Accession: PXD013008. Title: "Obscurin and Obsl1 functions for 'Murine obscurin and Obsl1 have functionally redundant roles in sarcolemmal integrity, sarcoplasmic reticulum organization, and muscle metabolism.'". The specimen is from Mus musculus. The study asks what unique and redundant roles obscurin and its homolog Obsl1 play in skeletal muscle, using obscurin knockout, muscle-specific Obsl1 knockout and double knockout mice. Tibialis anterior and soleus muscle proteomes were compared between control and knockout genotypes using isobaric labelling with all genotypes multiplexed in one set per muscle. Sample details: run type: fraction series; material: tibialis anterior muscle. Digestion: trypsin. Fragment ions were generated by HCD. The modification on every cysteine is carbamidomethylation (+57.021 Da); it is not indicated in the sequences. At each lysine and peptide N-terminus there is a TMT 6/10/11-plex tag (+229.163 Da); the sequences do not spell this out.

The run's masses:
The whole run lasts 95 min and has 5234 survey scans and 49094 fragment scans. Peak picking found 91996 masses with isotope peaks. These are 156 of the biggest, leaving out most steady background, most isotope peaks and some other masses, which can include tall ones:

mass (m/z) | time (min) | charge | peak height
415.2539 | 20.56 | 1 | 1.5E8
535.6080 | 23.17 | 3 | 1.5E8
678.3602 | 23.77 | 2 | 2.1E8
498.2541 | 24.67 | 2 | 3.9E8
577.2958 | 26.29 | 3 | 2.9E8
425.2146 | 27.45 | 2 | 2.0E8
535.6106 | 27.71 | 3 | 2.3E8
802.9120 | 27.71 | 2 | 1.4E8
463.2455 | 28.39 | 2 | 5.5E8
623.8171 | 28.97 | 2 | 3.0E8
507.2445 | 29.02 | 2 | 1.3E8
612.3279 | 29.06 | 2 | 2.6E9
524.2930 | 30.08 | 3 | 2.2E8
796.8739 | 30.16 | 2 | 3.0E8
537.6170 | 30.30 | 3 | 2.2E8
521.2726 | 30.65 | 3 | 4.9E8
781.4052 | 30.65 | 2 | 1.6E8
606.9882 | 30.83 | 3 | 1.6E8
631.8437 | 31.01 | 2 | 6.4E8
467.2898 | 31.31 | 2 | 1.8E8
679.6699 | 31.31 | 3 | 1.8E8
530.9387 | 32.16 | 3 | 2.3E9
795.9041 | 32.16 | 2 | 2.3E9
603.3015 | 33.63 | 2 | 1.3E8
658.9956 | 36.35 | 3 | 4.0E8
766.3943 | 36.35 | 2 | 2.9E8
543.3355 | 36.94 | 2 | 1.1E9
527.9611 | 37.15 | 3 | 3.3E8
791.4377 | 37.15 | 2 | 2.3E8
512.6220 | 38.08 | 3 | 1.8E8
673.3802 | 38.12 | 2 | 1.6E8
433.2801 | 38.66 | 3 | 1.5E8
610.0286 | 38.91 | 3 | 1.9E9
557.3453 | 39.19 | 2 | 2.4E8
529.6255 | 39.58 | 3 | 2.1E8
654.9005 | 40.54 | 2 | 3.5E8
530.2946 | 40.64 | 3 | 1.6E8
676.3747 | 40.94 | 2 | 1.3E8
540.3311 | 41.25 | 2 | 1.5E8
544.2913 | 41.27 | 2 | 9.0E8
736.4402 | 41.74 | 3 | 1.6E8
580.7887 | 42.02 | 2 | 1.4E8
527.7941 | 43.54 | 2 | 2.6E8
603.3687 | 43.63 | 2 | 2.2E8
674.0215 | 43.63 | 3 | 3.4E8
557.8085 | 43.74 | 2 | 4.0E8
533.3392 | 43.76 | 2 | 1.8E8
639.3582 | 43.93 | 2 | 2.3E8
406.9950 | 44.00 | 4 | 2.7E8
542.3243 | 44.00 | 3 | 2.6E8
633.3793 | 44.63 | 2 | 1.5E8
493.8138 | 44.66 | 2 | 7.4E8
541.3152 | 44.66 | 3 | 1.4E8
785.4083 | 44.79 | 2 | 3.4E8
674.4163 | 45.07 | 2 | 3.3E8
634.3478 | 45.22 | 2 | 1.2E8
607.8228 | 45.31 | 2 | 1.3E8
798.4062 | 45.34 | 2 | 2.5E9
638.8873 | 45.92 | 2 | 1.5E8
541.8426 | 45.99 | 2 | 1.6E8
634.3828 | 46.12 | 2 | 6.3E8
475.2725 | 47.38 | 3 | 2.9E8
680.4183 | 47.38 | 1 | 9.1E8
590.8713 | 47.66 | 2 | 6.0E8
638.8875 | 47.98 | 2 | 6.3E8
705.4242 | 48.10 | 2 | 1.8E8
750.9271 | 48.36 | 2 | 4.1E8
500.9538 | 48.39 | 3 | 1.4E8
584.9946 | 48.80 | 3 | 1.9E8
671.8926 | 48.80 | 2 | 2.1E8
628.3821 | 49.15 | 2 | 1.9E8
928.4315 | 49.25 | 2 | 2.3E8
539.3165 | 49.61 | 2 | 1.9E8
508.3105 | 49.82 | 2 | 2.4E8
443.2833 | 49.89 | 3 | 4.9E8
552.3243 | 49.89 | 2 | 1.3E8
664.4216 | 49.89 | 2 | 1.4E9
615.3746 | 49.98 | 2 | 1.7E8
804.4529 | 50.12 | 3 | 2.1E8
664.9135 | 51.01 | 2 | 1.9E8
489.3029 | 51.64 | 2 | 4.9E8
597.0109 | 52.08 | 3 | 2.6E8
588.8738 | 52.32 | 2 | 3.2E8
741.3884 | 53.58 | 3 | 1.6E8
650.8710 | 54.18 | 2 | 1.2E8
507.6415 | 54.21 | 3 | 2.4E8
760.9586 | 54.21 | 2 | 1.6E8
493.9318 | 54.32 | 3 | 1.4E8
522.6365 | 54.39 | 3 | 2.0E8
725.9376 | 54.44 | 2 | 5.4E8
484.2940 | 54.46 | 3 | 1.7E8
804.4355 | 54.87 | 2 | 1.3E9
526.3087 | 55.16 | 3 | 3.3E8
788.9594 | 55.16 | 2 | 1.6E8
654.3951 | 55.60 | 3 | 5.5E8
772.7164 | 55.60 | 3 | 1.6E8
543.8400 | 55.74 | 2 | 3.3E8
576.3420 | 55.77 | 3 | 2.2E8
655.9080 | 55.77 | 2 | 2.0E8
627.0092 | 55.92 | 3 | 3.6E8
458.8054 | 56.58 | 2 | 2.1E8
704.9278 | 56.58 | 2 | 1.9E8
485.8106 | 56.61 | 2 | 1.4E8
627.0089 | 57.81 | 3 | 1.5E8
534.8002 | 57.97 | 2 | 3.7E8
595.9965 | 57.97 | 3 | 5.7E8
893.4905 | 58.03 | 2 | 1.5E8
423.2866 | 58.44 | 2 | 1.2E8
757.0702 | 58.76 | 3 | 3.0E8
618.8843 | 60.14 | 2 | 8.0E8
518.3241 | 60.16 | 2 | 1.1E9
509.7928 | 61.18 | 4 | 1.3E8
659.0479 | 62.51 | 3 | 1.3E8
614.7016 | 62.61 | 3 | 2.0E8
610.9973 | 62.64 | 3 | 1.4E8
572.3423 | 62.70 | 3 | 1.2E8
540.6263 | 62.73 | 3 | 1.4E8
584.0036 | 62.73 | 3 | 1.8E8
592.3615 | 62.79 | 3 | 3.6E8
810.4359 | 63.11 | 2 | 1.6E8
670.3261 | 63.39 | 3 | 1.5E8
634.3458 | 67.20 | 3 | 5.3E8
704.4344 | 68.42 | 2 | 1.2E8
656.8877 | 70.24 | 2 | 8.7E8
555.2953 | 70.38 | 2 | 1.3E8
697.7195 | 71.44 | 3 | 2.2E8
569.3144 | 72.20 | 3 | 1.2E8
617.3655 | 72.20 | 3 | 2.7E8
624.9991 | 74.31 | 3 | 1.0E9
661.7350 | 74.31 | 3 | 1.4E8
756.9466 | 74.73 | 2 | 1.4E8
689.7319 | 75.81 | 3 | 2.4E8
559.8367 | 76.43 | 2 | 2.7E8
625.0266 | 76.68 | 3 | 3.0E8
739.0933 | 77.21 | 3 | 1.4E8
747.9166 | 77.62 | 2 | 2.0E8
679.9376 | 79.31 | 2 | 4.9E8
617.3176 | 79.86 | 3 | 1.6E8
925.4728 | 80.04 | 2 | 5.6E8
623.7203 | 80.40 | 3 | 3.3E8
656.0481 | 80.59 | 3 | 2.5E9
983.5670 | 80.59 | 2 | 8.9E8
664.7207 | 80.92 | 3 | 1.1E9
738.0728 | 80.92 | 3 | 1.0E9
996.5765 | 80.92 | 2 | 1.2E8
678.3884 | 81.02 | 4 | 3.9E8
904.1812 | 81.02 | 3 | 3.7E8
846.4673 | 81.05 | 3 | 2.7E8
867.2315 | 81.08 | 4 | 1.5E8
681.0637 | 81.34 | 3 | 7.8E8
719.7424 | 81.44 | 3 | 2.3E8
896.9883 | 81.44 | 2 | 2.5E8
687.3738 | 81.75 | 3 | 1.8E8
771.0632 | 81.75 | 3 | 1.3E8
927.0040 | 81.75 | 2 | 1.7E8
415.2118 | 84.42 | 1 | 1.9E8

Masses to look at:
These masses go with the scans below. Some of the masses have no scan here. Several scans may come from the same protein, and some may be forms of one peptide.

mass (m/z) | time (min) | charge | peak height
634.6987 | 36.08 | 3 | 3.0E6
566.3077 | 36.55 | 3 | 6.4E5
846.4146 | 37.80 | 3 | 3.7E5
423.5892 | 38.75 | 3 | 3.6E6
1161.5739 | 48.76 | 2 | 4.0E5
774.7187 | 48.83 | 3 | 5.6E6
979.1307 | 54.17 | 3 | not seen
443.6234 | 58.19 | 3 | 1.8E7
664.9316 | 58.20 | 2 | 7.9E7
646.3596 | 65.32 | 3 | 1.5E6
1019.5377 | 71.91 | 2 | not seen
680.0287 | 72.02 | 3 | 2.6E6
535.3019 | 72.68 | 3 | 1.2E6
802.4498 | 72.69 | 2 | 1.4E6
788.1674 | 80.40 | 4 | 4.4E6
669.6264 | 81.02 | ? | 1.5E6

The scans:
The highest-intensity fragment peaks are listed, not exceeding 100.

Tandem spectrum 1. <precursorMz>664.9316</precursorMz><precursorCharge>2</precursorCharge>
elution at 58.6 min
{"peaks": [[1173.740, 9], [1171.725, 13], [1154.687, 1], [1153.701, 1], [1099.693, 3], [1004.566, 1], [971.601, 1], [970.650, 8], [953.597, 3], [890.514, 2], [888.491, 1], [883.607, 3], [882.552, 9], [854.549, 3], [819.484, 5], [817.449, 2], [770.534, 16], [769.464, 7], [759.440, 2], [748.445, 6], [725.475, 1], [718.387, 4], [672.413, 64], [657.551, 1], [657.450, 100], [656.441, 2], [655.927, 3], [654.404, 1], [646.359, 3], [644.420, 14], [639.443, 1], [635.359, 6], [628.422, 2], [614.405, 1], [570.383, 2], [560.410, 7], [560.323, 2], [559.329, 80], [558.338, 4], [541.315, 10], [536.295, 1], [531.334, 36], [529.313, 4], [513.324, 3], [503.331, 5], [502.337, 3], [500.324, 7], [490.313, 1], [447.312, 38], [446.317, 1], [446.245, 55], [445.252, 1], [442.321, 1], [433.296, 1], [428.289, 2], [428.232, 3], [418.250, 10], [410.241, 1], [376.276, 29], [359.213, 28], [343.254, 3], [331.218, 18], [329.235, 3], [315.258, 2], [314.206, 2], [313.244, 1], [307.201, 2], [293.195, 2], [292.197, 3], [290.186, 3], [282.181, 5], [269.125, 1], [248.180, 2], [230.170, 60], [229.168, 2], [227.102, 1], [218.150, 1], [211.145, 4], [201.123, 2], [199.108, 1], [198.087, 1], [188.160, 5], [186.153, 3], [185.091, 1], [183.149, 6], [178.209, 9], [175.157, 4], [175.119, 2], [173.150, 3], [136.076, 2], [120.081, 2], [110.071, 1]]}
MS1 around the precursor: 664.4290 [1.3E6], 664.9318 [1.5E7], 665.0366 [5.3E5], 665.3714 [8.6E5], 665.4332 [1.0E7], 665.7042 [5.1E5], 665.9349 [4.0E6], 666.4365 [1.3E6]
Match: ESLLPIAK [0.99]
Protein: UTP--glucose-1-phosphate uridylyltransferase (Ugp2, Q91ZJ5)
Explained peaks: 183.149 [int(LP-CO)]; 201.123 [int(SL)]; 211.145 [int(LP)]; 230.170 [tag ion]; 282.181 [int(PIA)]; 314.206 [int(SLL)]; 331.218 [a1]; 359.213 [b1]; 376.276 [y1]; 418.250 [a2]; 428.232 [b2-H2O]; 446.245 [b2]; 447.312 [y2]; 531.334 [a3]; 541.315 [b3-H2O]; 559.329 [b3]; 639.443 [y4-H2O]; 644.420 [a4]; 654.404 [b4-H2O]; 655.927 [precursor-H2O^2+]; 657.450 [y4]; 672.413 [b4]; 769.464 [b5]; 770.534 [y5]; 854.549 [a6]; 882.552 [b6]; 970.650 [y7]
Probably co-isolated: IYELAAGGTAVGTGLNTR/3 at m/z 665.04, with 175.119 [y1]; 635.359 [b3]; 718.387 [y7]; 748.445 [b4]; 817.449 [y8]; 819.484 [b5]; 888.491 [y9]; 890.514 [b6]; 1004.566 [b8]

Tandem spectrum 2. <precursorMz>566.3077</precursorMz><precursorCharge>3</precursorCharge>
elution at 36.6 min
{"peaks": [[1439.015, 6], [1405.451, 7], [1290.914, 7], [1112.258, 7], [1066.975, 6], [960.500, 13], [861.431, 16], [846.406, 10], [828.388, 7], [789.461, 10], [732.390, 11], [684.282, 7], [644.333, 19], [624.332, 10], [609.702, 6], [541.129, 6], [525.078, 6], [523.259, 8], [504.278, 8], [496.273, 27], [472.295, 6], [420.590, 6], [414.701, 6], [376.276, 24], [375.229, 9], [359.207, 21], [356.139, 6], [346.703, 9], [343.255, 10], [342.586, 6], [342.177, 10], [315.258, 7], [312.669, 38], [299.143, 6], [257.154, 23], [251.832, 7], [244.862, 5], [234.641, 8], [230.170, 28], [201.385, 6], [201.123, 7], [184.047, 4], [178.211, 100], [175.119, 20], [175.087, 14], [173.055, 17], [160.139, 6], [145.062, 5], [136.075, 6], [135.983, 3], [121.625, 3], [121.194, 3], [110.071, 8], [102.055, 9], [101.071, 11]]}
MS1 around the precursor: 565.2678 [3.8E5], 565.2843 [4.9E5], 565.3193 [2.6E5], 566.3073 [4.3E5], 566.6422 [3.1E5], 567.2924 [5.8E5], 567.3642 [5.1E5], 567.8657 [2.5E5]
Match: EHQLVEVEETVR [0.99]
Protein: Tripartite motif-containing protein 72 (Trim72, Q1XH17)
Explained peaks: 101.071 [imm(Q)]; 102.055 [imm(E)]; 110.071 [imm(H)]; 175.119 [y1]; 230.170 [tag ion]; 312.669 [b3^2+]; 496.273 [b2]; 504.278 [y4]; 624.332 [b3]; 732.390 [y6]; 861.431 [y7]; 960.500 [y8]

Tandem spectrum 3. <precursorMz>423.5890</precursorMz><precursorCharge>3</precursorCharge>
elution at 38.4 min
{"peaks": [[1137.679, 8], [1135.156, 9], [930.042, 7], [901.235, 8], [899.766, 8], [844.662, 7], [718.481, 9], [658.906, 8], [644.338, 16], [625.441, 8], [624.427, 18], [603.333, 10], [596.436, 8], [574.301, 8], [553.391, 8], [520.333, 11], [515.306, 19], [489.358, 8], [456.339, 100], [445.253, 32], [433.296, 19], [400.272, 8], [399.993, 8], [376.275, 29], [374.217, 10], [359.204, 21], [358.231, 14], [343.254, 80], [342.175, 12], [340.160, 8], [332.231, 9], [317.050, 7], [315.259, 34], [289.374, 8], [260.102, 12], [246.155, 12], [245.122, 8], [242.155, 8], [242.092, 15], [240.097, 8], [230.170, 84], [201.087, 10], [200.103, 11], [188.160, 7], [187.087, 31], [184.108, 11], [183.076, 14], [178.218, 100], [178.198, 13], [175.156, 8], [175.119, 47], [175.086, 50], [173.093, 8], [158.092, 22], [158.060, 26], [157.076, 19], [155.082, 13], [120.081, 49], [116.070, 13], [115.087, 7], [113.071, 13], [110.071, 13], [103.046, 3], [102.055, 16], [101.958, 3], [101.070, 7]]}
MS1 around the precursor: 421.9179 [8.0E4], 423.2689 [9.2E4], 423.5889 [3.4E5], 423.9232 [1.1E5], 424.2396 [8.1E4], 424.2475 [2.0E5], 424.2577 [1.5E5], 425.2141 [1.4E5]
Match: LLPAAEAQAR [0.99]
Protein: Tripartite motif-containing protein 72 (Trim72, Q1XH17)
Explained peaks: 101.070 [imm(Q)]; 102.055 [imm(E)]; 158.092 [y1-NH3]; 175.119 [y1]; 230.170 [tag ion]; 246.155 [y2]; 315.259 [a1]; 343.254 [b1]; 374.217 [y3]; 445.253 [y4]; 456.339 [b2]; 553.391 [b3]; 574.301 [y5]; 596.436 [a4]; 624.427 [b4]

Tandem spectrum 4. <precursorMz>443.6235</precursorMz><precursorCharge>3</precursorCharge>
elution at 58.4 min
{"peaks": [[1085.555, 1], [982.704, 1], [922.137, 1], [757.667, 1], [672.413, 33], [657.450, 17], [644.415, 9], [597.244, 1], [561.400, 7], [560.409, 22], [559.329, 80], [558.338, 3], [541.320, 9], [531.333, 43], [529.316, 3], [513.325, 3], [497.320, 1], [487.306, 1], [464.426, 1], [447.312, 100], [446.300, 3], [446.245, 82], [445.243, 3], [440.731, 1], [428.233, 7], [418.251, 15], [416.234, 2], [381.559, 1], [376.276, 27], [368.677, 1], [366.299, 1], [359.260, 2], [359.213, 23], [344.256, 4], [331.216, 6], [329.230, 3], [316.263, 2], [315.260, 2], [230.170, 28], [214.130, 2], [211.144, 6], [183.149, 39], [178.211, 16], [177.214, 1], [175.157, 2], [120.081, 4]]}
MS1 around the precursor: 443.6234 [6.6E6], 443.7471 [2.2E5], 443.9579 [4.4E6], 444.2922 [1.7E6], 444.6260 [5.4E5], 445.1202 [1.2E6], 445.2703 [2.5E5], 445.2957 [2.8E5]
Same neutral mass as scan 1, in a different charge state and at about the same time. Recurring here: scan 1's b1, b2, b3, b4, y1, y2 and y4.
Match: ESLLPIAK [0.99]
Protein: UTP--glucose-1-phosphate uridylyltransferase (Ugp2, Q91ZJ5)
Explained peaks: 183.149 [int(LP-CO)]; 211.144 [int(LP)]; 230.170 [tag ion]; 329.230 [y4^2+]; 331.216 [a1]; 359.213 [b1]; 376.276 [y1]; 418.251 [a2]; 428.233 [b2-H2O]; 446.245 [b2]; 447.312 [y2]; 531.333 [a3]; 541.320 [b3-H2O]; 559.329 [b3]; 644.415 [a4]; 657.450 [y4]; 672.413 [b4]

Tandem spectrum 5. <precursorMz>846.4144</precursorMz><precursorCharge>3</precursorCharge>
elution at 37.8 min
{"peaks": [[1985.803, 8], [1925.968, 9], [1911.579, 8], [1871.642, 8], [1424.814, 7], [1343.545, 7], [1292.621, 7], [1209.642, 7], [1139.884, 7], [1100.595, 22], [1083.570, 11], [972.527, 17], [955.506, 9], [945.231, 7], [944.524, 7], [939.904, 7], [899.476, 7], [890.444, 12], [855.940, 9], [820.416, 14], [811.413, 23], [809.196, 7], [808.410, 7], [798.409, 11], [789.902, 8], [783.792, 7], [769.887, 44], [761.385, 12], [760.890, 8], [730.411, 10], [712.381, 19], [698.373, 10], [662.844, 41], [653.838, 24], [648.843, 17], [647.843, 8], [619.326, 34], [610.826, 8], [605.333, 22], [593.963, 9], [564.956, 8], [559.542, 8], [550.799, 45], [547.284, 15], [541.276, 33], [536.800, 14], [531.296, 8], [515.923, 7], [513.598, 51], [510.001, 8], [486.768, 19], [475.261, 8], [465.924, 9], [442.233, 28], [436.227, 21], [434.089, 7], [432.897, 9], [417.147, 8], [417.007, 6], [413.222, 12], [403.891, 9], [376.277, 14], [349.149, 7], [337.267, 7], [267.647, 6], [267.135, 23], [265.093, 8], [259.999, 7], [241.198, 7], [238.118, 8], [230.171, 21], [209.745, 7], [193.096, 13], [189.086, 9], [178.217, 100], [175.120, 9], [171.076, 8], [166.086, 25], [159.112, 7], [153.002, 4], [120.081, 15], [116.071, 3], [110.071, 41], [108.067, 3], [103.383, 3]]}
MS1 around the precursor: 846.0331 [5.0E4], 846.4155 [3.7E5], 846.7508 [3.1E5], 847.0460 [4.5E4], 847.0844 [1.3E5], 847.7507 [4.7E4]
Match: SRQELEQHSVDTASTSDAVTF [0.99]
Protein: Cytoplasmic dynein 1 heavy chain 1 (Dync1h1, Q9JHU4)
Explained peaks: 110.071 [imm(H)]; 120.081 [imm(F)]; 166.086 [y1]; 171.076 [int(ST-H2O)]; 189.086 [int(ST)]; 230.171 [tag ion]; 267.135 [y2]; 486.768 [b6^2+]; 550.799 [b7^2+]; 610.826 [b8-NH3^2+]; 619.326 [b8^2+]; 653.838 [b9-H2O^2+]; 662.844 [b9^2+]; 712.381 [b10^2+]; 730.411 [b4]; 760.890 [b11-H2O^2+]; 761.385 [b11-NH3^2+]; 769.887 [b11^2+]; 811.413 [b12-H2O^2+]; 820.416 [b12^2+]; 855.940 [b13^2+]; 890.444 [b14-H2O^2+]; 955.506 [b6-NH3]; 972.527 [b6]; 1083.570 [b7-NH3]; 1100.595 [b7]

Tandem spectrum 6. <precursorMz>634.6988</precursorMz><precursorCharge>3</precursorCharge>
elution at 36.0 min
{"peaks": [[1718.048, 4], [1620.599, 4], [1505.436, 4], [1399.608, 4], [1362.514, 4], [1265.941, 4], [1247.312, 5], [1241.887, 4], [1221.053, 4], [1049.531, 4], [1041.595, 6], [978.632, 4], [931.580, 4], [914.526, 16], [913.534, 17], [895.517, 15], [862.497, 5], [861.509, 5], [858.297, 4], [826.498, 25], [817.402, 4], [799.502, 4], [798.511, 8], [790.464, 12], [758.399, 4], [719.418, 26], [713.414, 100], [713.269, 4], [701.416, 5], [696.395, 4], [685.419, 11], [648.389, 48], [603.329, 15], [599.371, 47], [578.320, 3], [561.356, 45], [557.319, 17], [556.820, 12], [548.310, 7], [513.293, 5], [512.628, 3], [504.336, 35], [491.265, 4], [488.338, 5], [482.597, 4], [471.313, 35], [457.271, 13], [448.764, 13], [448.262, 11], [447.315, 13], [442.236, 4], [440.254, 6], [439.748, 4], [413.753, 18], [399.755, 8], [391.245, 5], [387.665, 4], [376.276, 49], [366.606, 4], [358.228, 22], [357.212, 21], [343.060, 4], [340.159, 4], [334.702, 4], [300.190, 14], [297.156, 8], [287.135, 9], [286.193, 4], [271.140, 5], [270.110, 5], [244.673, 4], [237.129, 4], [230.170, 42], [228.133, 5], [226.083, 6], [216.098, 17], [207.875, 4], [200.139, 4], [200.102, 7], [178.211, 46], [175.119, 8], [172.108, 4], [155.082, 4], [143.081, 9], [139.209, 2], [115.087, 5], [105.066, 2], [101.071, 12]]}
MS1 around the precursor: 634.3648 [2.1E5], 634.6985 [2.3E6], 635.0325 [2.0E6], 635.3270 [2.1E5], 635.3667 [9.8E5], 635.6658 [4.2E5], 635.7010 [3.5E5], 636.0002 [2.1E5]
Match: QLQNISQAAASGGAK [0.99]
Protein: Cytoplasmic dynein 1 heavy chain 1 (Dync1h1, Q9JHU4)
Explained peaks: 101.071 [imm(Q)]; 115.087 [int(AA-CO)]; 143.081 [int(AA)]; 172.108 [int(QA-CO)]; 200.102 [int(QA)]; 200.139 [int(NI-CO)]; 216.098 [int(SQ)]; 228.133 [int(NI)]; 230.170 [tag ion]; 271.140 [int(QAA)]; 287.135 [int(SQA)]; 358.228 [b1]; 376.276 [y1]; 447.315 [y2]; 471.313 [b2]; 504.336 [y3]; 561.356 [y4]; 599.371 [b3]; 648.389 [y5]; 685.419 [a4]; 696.395 [b4-NH3]; 701.416 [y6-H2O]; 713.414 [b4]; 719.418 [y6]; 790.464 [y7]; 826.498 [b5]; 861.509 [y8]; 895.517 [b6-H2O]; 913.534 [b6]; 1041.595 [b7]

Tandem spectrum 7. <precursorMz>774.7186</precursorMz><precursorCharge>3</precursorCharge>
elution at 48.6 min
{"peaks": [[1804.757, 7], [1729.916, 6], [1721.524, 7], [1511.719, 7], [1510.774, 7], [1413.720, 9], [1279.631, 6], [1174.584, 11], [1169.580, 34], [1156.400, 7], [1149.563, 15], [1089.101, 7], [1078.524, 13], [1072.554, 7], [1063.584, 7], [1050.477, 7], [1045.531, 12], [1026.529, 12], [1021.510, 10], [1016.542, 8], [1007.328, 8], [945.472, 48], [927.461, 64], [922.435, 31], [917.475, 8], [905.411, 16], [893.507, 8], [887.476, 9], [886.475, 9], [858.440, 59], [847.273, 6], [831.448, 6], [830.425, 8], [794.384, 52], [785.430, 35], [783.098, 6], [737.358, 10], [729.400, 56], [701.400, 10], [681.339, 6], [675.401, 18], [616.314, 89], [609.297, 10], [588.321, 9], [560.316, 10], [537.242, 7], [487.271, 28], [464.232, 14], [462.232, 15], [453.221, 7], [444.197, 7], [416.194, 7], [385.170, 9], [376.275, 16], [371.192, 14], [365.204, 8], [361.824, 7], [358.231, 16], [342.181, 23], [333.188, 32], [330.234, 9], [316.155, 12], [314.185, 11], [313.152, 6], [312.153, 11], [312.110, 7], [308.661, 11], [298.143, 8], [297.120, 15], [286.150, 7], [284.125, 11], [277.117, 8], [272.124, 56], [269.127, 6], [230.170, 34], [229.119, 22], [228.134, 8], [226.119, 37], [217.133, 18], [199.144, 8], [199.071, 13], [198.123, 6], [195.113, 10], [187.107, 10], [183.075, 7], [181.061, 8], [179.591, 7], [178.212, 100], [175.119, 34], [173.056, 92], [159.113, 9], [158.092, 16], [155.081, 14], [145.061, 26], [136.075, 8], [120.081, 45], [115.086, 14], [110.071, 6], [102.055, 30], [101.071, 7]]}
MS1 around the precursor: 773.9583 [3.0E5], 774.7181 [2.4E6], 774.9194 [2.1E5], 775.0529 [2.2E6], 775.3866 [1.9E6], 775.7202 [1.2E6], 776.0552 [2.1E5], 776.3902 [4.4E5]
Match: QEELESVEAGVQGGAFEGTR [0.99]
Protein: EH domain-containing protein 2 (Ehd2, Q8BH64)
Explained peaks: 101.071 [imm(Q)]; 102.055 [imm(E)]; 120.081 [imm(F)]; 158.092 [y1-NH3]; 159.113 [int(SV-CO)]; 175.119 [y1]; 187.107 [int(SV)]; 228.134 [int(VQ)]; 229.119 [int(VE)]; 230.170 [tag ion]; 277.117 [int(FE)]; 330.234 [a1]; 333.188 [y3]; 358.231 [b1]; 462.232 [y4]; 487.271 [b2]; 588.321 [a3]; 609.297 [y5]; 616.314 [b3]; 701.400 [a4]; 729.400 [b4]; 737.358 [y7]; 794.384 [y8]; 858.440 [b5]; 905.411 [y9-NH3]; 917.475 [a6]; 922.435 [y9]; 927.461 [b6-H2O]; 945.472 [b6]; 1021.510 [y10]; 1026.529 [b7-H2O]; 1078.524 [y11]; 1149.563 [y12]

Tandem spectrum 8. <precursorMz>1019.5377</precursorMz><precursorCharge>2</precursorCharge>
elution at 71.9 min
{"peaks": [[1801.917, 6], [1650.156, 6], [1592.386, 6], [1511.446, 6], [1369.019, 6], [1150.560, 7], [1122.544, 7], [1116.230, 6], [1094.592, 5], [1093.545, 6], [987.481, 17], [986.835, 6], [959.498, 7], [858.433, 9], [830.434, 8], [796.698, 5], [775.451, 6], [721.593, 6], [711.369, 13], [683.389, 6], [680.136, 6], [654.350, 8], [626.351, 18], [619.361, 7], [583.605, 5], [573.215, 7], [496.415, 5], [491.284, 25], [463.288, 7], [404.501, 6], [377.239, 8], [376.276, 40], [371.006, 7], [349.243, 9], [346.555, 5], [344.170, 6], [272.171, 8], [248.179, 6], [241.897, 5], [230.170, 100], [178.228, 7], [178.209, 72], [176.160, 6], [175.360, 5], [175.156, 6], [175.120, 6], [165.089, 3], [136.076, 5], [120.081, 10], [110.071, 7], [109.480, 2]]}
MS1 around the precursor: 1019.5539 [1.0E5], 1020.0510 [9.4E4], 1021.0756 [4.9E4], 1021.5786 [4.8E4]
Match: FNYGFEYLGVQDK [0.99]
Protein: Cytoplasmic dynein 1 heavy chain 1 (Dync1h1, Q9JHU4)
Explained peaks: 120.081 [imm(F)]; 136.076 [imm(Y)]; 230.170 [tag ion]; 349.243 [a1]; 376.276 [y1]; 377.239 [b1]; 463.288 [a2]; 491.284 [b2]; 619.361 [y3]; 626.351 [a3]; 654.350 [b3]; 711.369 [b4]; 775.451 [y5]; 858.433 [b5]; 987.481 [b6]; 1122.544 [a7]; 1150.560 [b7]

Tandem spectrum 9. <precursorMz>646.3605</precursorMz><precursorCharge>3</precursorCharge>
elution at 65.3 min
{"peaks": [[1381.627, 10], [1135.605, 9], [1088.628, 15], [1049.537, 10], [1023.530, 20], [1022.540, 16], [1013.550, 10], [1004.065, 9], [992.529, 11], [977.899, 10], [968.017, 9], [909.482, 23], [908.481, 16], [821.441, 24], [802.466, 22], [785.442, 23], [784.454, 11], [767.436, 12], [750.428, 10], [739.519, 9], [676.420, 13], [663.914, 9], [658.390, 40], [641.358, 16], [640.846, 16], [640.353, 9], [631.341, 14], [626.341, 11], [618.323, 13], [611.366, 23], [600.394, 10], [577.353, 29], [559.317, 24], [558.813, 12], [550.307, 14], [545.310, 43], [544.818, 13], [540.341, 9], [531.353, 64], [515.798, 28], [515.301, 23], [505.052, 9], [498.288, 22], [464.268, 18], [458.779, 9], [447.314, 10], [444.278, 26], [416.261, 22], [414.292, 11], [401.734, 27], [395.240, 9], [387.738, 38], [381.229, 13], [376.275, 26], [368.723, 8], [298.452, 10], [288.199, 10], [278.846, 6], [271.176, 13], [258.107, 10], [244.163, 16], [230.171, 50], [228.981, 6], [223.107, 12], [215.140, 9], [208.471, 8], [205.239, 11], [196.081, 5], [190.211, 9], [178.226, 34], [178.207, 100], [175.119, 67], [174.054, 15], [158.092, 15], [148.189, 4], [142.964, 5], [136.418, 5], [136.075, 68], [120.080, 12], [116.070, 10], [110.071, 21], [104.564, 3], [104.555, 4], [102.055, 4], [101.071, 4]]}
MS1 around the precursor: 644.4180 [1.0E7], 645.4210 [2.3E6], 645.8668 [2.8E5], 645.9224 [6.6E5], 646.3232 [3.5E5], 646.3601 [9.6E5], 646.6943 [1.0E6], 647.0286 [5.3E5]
Match: RELSSLNSYLEQLR [0.99]
Protein: Tripartite motif-containing protein 72 (Trim72, Q1XH17)
Explained peaks: 101.071 [imm(Q)]; 102.055 [imm(E)]; 136.075 [imm(Y)]; 158.092 [y1-NH3]; 175.119 [y1]; 230.171 [tag ion]; 271.176 [y2-NH3]; 288.199 [y2]; 401.734 [b5^2+]; 416.261 [y3]; 498.288 [b2-NH3]; 515.301 [b7^2+]; 515.798 [b7^2+ 13C]; 545.310 [y4]; 550.307 [b8-NH3^2+]; 558.813 [b8^2+]; 600.394 [a3]; 611.366 [b3-NH3]; 631.341 [b9-H2O^2+]; 640.353 [b9^2+]; 641.358 [y5-NH3]; 658.390 [y5]; 784.454 [b5-H2O]; 785.442 [b5-NH3]; 802.466 [b5]; 821.441 [y6]; 908.481 [y7]; 1022.540 [y8]; 1135.605 [y9]

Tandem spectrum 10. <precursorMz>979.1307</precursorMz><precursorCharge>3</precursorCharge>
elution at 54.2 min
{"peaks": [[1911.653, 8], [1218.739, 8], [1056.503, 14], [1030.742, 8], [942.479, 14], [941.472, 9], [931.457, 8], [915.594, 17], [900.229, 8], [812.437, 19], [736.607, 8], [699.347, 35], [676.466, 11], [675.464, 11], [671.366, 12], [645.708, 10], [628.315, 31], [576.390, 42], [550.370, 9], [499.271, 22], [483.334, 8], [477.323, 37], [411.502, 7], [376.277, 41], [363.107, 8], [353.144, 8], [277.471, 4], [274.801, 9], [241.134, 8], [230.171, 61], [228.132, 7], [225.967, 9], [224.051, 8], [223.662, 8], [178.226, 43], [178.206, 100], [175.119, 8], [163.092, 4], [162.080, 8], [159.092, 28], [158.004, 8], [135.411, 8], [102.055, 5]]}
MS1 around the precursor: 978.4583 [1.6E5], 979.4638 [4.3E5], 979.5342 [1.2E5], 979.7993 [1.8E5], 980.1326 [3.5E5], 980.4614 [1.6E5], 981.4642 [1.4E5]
Match: GPDEAIEDGEEGSEDDAEWVVTK [0.90]
Protein: EH domain-containing protein 2 (Ehd2, Q8BH64)
Explained peaks: 102.055 [imm(E)]; 159.092 [imm(W)]; 230.171 [tag ion]; 376.277 [y1]; 477.323 [y2]; 499.271 [b3]; 576.390 [y3]; 628.315 [b4]; 675.464 [y4]; 699.347 [b5]; 812.437 [b6]; 941.472 [b7]; 1056.503 [b8]

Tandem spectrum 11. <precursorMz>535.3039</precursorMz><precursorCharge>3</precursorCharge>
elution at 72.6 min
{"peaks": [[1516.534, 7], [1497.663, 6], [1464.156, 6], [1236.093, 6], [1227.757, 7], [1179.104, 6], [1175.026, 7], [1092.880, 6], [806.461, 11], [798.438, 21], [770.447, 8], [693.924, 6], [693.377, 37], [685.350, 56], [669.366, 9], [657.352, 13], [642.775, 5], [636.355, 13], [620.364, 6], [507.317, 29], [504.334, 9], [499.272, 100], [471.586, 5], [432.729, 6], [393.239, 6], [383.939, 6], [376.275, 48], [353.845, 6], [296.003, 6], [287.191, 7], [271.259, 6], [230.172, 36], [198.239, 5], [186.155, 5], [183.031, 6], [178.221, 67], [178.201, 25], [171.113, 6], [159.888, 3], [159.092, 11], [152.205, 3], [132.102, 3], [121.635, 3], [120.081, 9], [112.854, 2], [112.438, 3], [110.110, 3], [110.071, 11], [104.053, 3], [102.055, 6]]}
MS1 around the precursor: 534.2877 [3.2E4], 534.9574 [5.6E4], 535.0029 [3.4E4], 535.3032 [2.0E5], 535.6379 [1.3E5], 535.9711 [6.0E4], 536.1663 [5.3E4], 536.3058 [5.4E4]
Match: GPDWILGEMK [0.99]
Protein: NADH dehydrogenase [ubiquinone] flavoprotein 1, mitochondrial (Ndufv1, Q91YT0)
Explained peaks: 102.055 [imm(E)]; 104.053 [imm(M)]; 159.092 [imm(W)]; 171.113 [int(LG)]; 230.172 [tag ion]; 287.191 [b1]; 376.275 [y1]; 499.272 [b3]; 507.317 [y2]; 636.355 [y3]; 657.352 [a4]; 685.350 [b4]; 693.377 [y4]; 798.438 [b5]; 806.461 [y5]

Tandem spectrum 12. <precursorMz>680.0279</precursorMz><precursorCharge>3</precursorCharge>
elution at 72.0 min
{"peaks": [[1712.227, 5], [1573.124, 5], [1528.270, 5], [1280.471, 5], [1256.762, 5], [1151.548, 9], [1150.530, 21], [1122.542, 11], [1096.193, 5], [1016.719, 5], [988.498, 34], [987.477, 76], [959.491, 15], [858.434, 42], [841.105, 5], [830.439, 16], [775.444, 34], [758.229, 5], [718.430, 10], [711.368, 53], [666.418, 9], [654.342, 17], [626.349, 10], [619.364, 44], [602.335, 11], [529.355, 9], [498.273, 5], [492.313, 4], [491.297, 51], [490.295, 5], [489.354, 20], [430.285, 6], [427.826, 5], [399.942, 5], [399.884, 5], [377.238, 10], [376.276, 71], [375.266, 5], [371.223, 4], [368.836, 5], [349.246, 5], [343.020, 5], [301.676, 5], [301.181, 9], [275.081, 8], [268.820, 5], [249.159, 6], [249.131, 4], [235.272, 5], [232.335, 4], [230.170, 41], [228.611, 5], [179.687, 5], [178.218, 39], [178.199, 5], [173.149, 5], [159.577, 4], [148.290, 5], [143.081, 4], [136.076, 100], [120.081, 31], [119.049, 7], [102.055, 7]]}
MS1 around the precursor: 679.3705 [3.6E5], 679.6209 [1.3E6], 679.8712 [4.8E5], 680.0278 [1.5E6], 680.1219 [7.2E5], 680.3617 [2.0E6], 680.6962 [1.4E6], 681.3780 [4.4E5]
Same neutral mass as scan 8, in a different charge state and at about the same time. Shared peaks include that scan's b1, b3, b4, b5, b6, y1, y3 and y5.
Match: FNYGFEYLGVQDK [0.99]
Protein: Cytoplasmic dynein 1 heavy chain 1 (Dync1h1, Q9JHU4)
Explained peaks: 102.055 [imm(E)]; 120.081 [imm(F)]; 136.076 [imm(Y)]; 230.170 [tag ion]; 301.181 [y3-H2O^2+]; 301.676 [y3-NH3^2+]; 349.246 [a1]; 376.276 [y1]; 377.238 [b1]; 491.297 [y2]; 602.335 [y3-NH3]; 619.364 [y3]; 626.349 [a3]; 654.342 [b3]; 711.368 [b4]; 718.430 [y4]; 775.444 [y5]; 830.439 [a5]; 858.434 [b5]; 987.477 [b6]; 1122.542 [a7]; 1150.530 [b7]

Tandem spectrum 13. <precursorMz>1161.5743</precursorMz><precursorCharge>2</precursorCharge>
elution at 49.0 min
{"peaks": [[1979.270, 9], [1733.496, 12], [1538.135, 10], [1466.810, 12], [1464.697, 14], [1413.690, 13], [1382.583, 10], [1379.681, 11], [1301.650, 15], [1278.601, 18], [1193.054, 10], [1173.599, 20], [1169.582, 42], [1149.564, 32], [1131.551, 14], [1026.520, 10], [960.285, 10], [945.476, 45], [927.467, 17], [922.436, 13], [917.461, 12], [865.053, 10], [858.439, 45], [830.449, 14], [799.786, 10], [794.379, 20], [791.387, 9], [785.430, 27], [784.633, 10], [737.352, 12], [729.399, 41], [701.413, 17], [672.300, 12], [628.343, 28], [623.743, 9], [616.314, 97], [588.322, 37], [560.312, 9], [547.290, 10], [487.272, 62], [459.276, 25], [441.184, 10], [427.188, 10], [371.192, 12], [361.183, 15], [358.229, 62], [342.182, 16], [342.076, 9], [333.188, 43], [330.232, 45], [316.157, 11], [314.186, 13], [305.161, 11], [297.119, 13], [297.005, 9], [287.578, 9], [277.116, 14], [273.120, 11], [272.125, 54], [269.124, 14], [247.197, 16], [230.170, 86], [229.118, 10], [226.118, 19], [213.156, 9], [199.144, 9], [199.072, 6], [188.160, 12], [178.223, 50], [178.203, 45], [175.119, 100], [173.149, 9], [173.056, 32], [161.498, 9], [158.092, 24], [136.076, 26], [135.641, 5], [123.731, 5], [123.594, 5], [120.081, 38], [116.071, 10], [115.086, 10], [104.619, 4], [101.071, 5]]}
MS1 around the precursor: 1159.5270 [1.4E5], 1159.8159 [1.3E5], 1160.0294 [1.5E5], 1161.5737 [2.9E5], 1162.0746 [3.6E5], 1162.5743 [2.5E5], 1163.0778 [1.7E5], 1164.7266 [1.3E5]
Same neutral mass as scan 7, at another charge and at about the same time. The peaks in common include that scan's b5, b6, y1, y3, y7, y8, y9 and y12.
Match: QEELESVEAGVQGGAFEGTR [0.99]
Protein: EH domain-containing protein 2 (Ehd2, Q8BH64)
Explained peaks: 101.071 [imm(Q)]; 120.081 [imm(F)]; 158.092 [y1-NH3]; 175.119 [y1]; 229.118 [int(VE)]; 230.170 [tag ion]; 277.116 [int(FE)]; 316.157 [y3-NH3]; 330.232 [a1]; 333.188 [y3]; 358.229 [b1]; 459.276 [a2]; 487.272 [b2]; 588.322 [a3]; 616.314 [b3]; 729.399 [b4]; 737.352 [y7]; 794.379 [y8]; 830.449 [a5]; 858.439 [b5]; 922.436 [y9]; 927.467 [b6-H2O]; 945.476 [b6]; 1026.520 [b7-H2O]; 1131.551 [y12-H2O]; 1149.564 [y12]; 1173.599 [b8]; 1278.601 [y13]; 1301.650 [b10]; 1464.697 [y15]

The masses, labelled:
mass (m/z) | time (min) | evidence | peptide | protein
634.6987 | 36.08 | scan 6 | QLQNISQAAASGGAK | Dync1h1
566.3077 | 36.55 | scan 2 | EHQLVEVEETVR | Trim72
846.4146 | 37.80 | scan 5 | SRQELEQHSVDTASTSDAVTF | Dync1h1
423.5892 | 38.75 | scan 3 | LLPAAEAQAR | Trim72
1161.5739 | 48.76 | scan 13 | QEELESVEAGVQGGAFEGTR | Ehd2
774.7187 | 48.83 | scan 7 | QEELESVEAGVQGGAFEGTR | Ehd2
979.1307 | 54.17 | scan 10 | GPDEAIEDGEEGSEDDAEWVVTK | Ehd2
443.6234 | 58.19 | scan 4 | ESLLPIAK | Ugp2
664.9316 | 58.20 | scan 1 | ESLLPIAK | Ugp2
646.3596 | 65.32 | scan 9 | RELSSLNSYLEQLR | Trim72
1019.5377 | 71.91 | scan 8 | FNYGFEYLGVQDK | Dync1h1
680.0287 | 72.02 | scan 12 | FNYGFEYLGVQDK | Dync1h1
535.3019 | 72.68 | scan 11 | GPDWILGEMK | Ndufv1
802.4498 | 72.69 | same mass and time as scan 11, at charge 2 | GPDWILGEMK | Ndufv1
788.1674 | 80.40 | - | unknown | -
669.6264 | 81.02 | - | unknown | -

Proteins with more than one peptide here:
- Scans 2, 3 and 9: 3 peptides of Tripartite motif-containing protein 72 (Trim72, Q1XH17). These scans cover residues 119-128, 155-166 and 207-220 of its 477 residues.
- Scans 5, 6, 8 and 12: 3 peptides of Cytoplasmic dynein 1 heavy chain 1 (Dync1h1, Q9JHU4). These scans cover residues 1147-1167, 1864-1876 and 4486-4500 of its 4644 residues.
- Scans 7, 10 and 13: 2 peptides of EH domain-containing protein 2 (Ehd2, Q8BH64). These scans cover residues 399-418 and 426-448 of its 543 residues.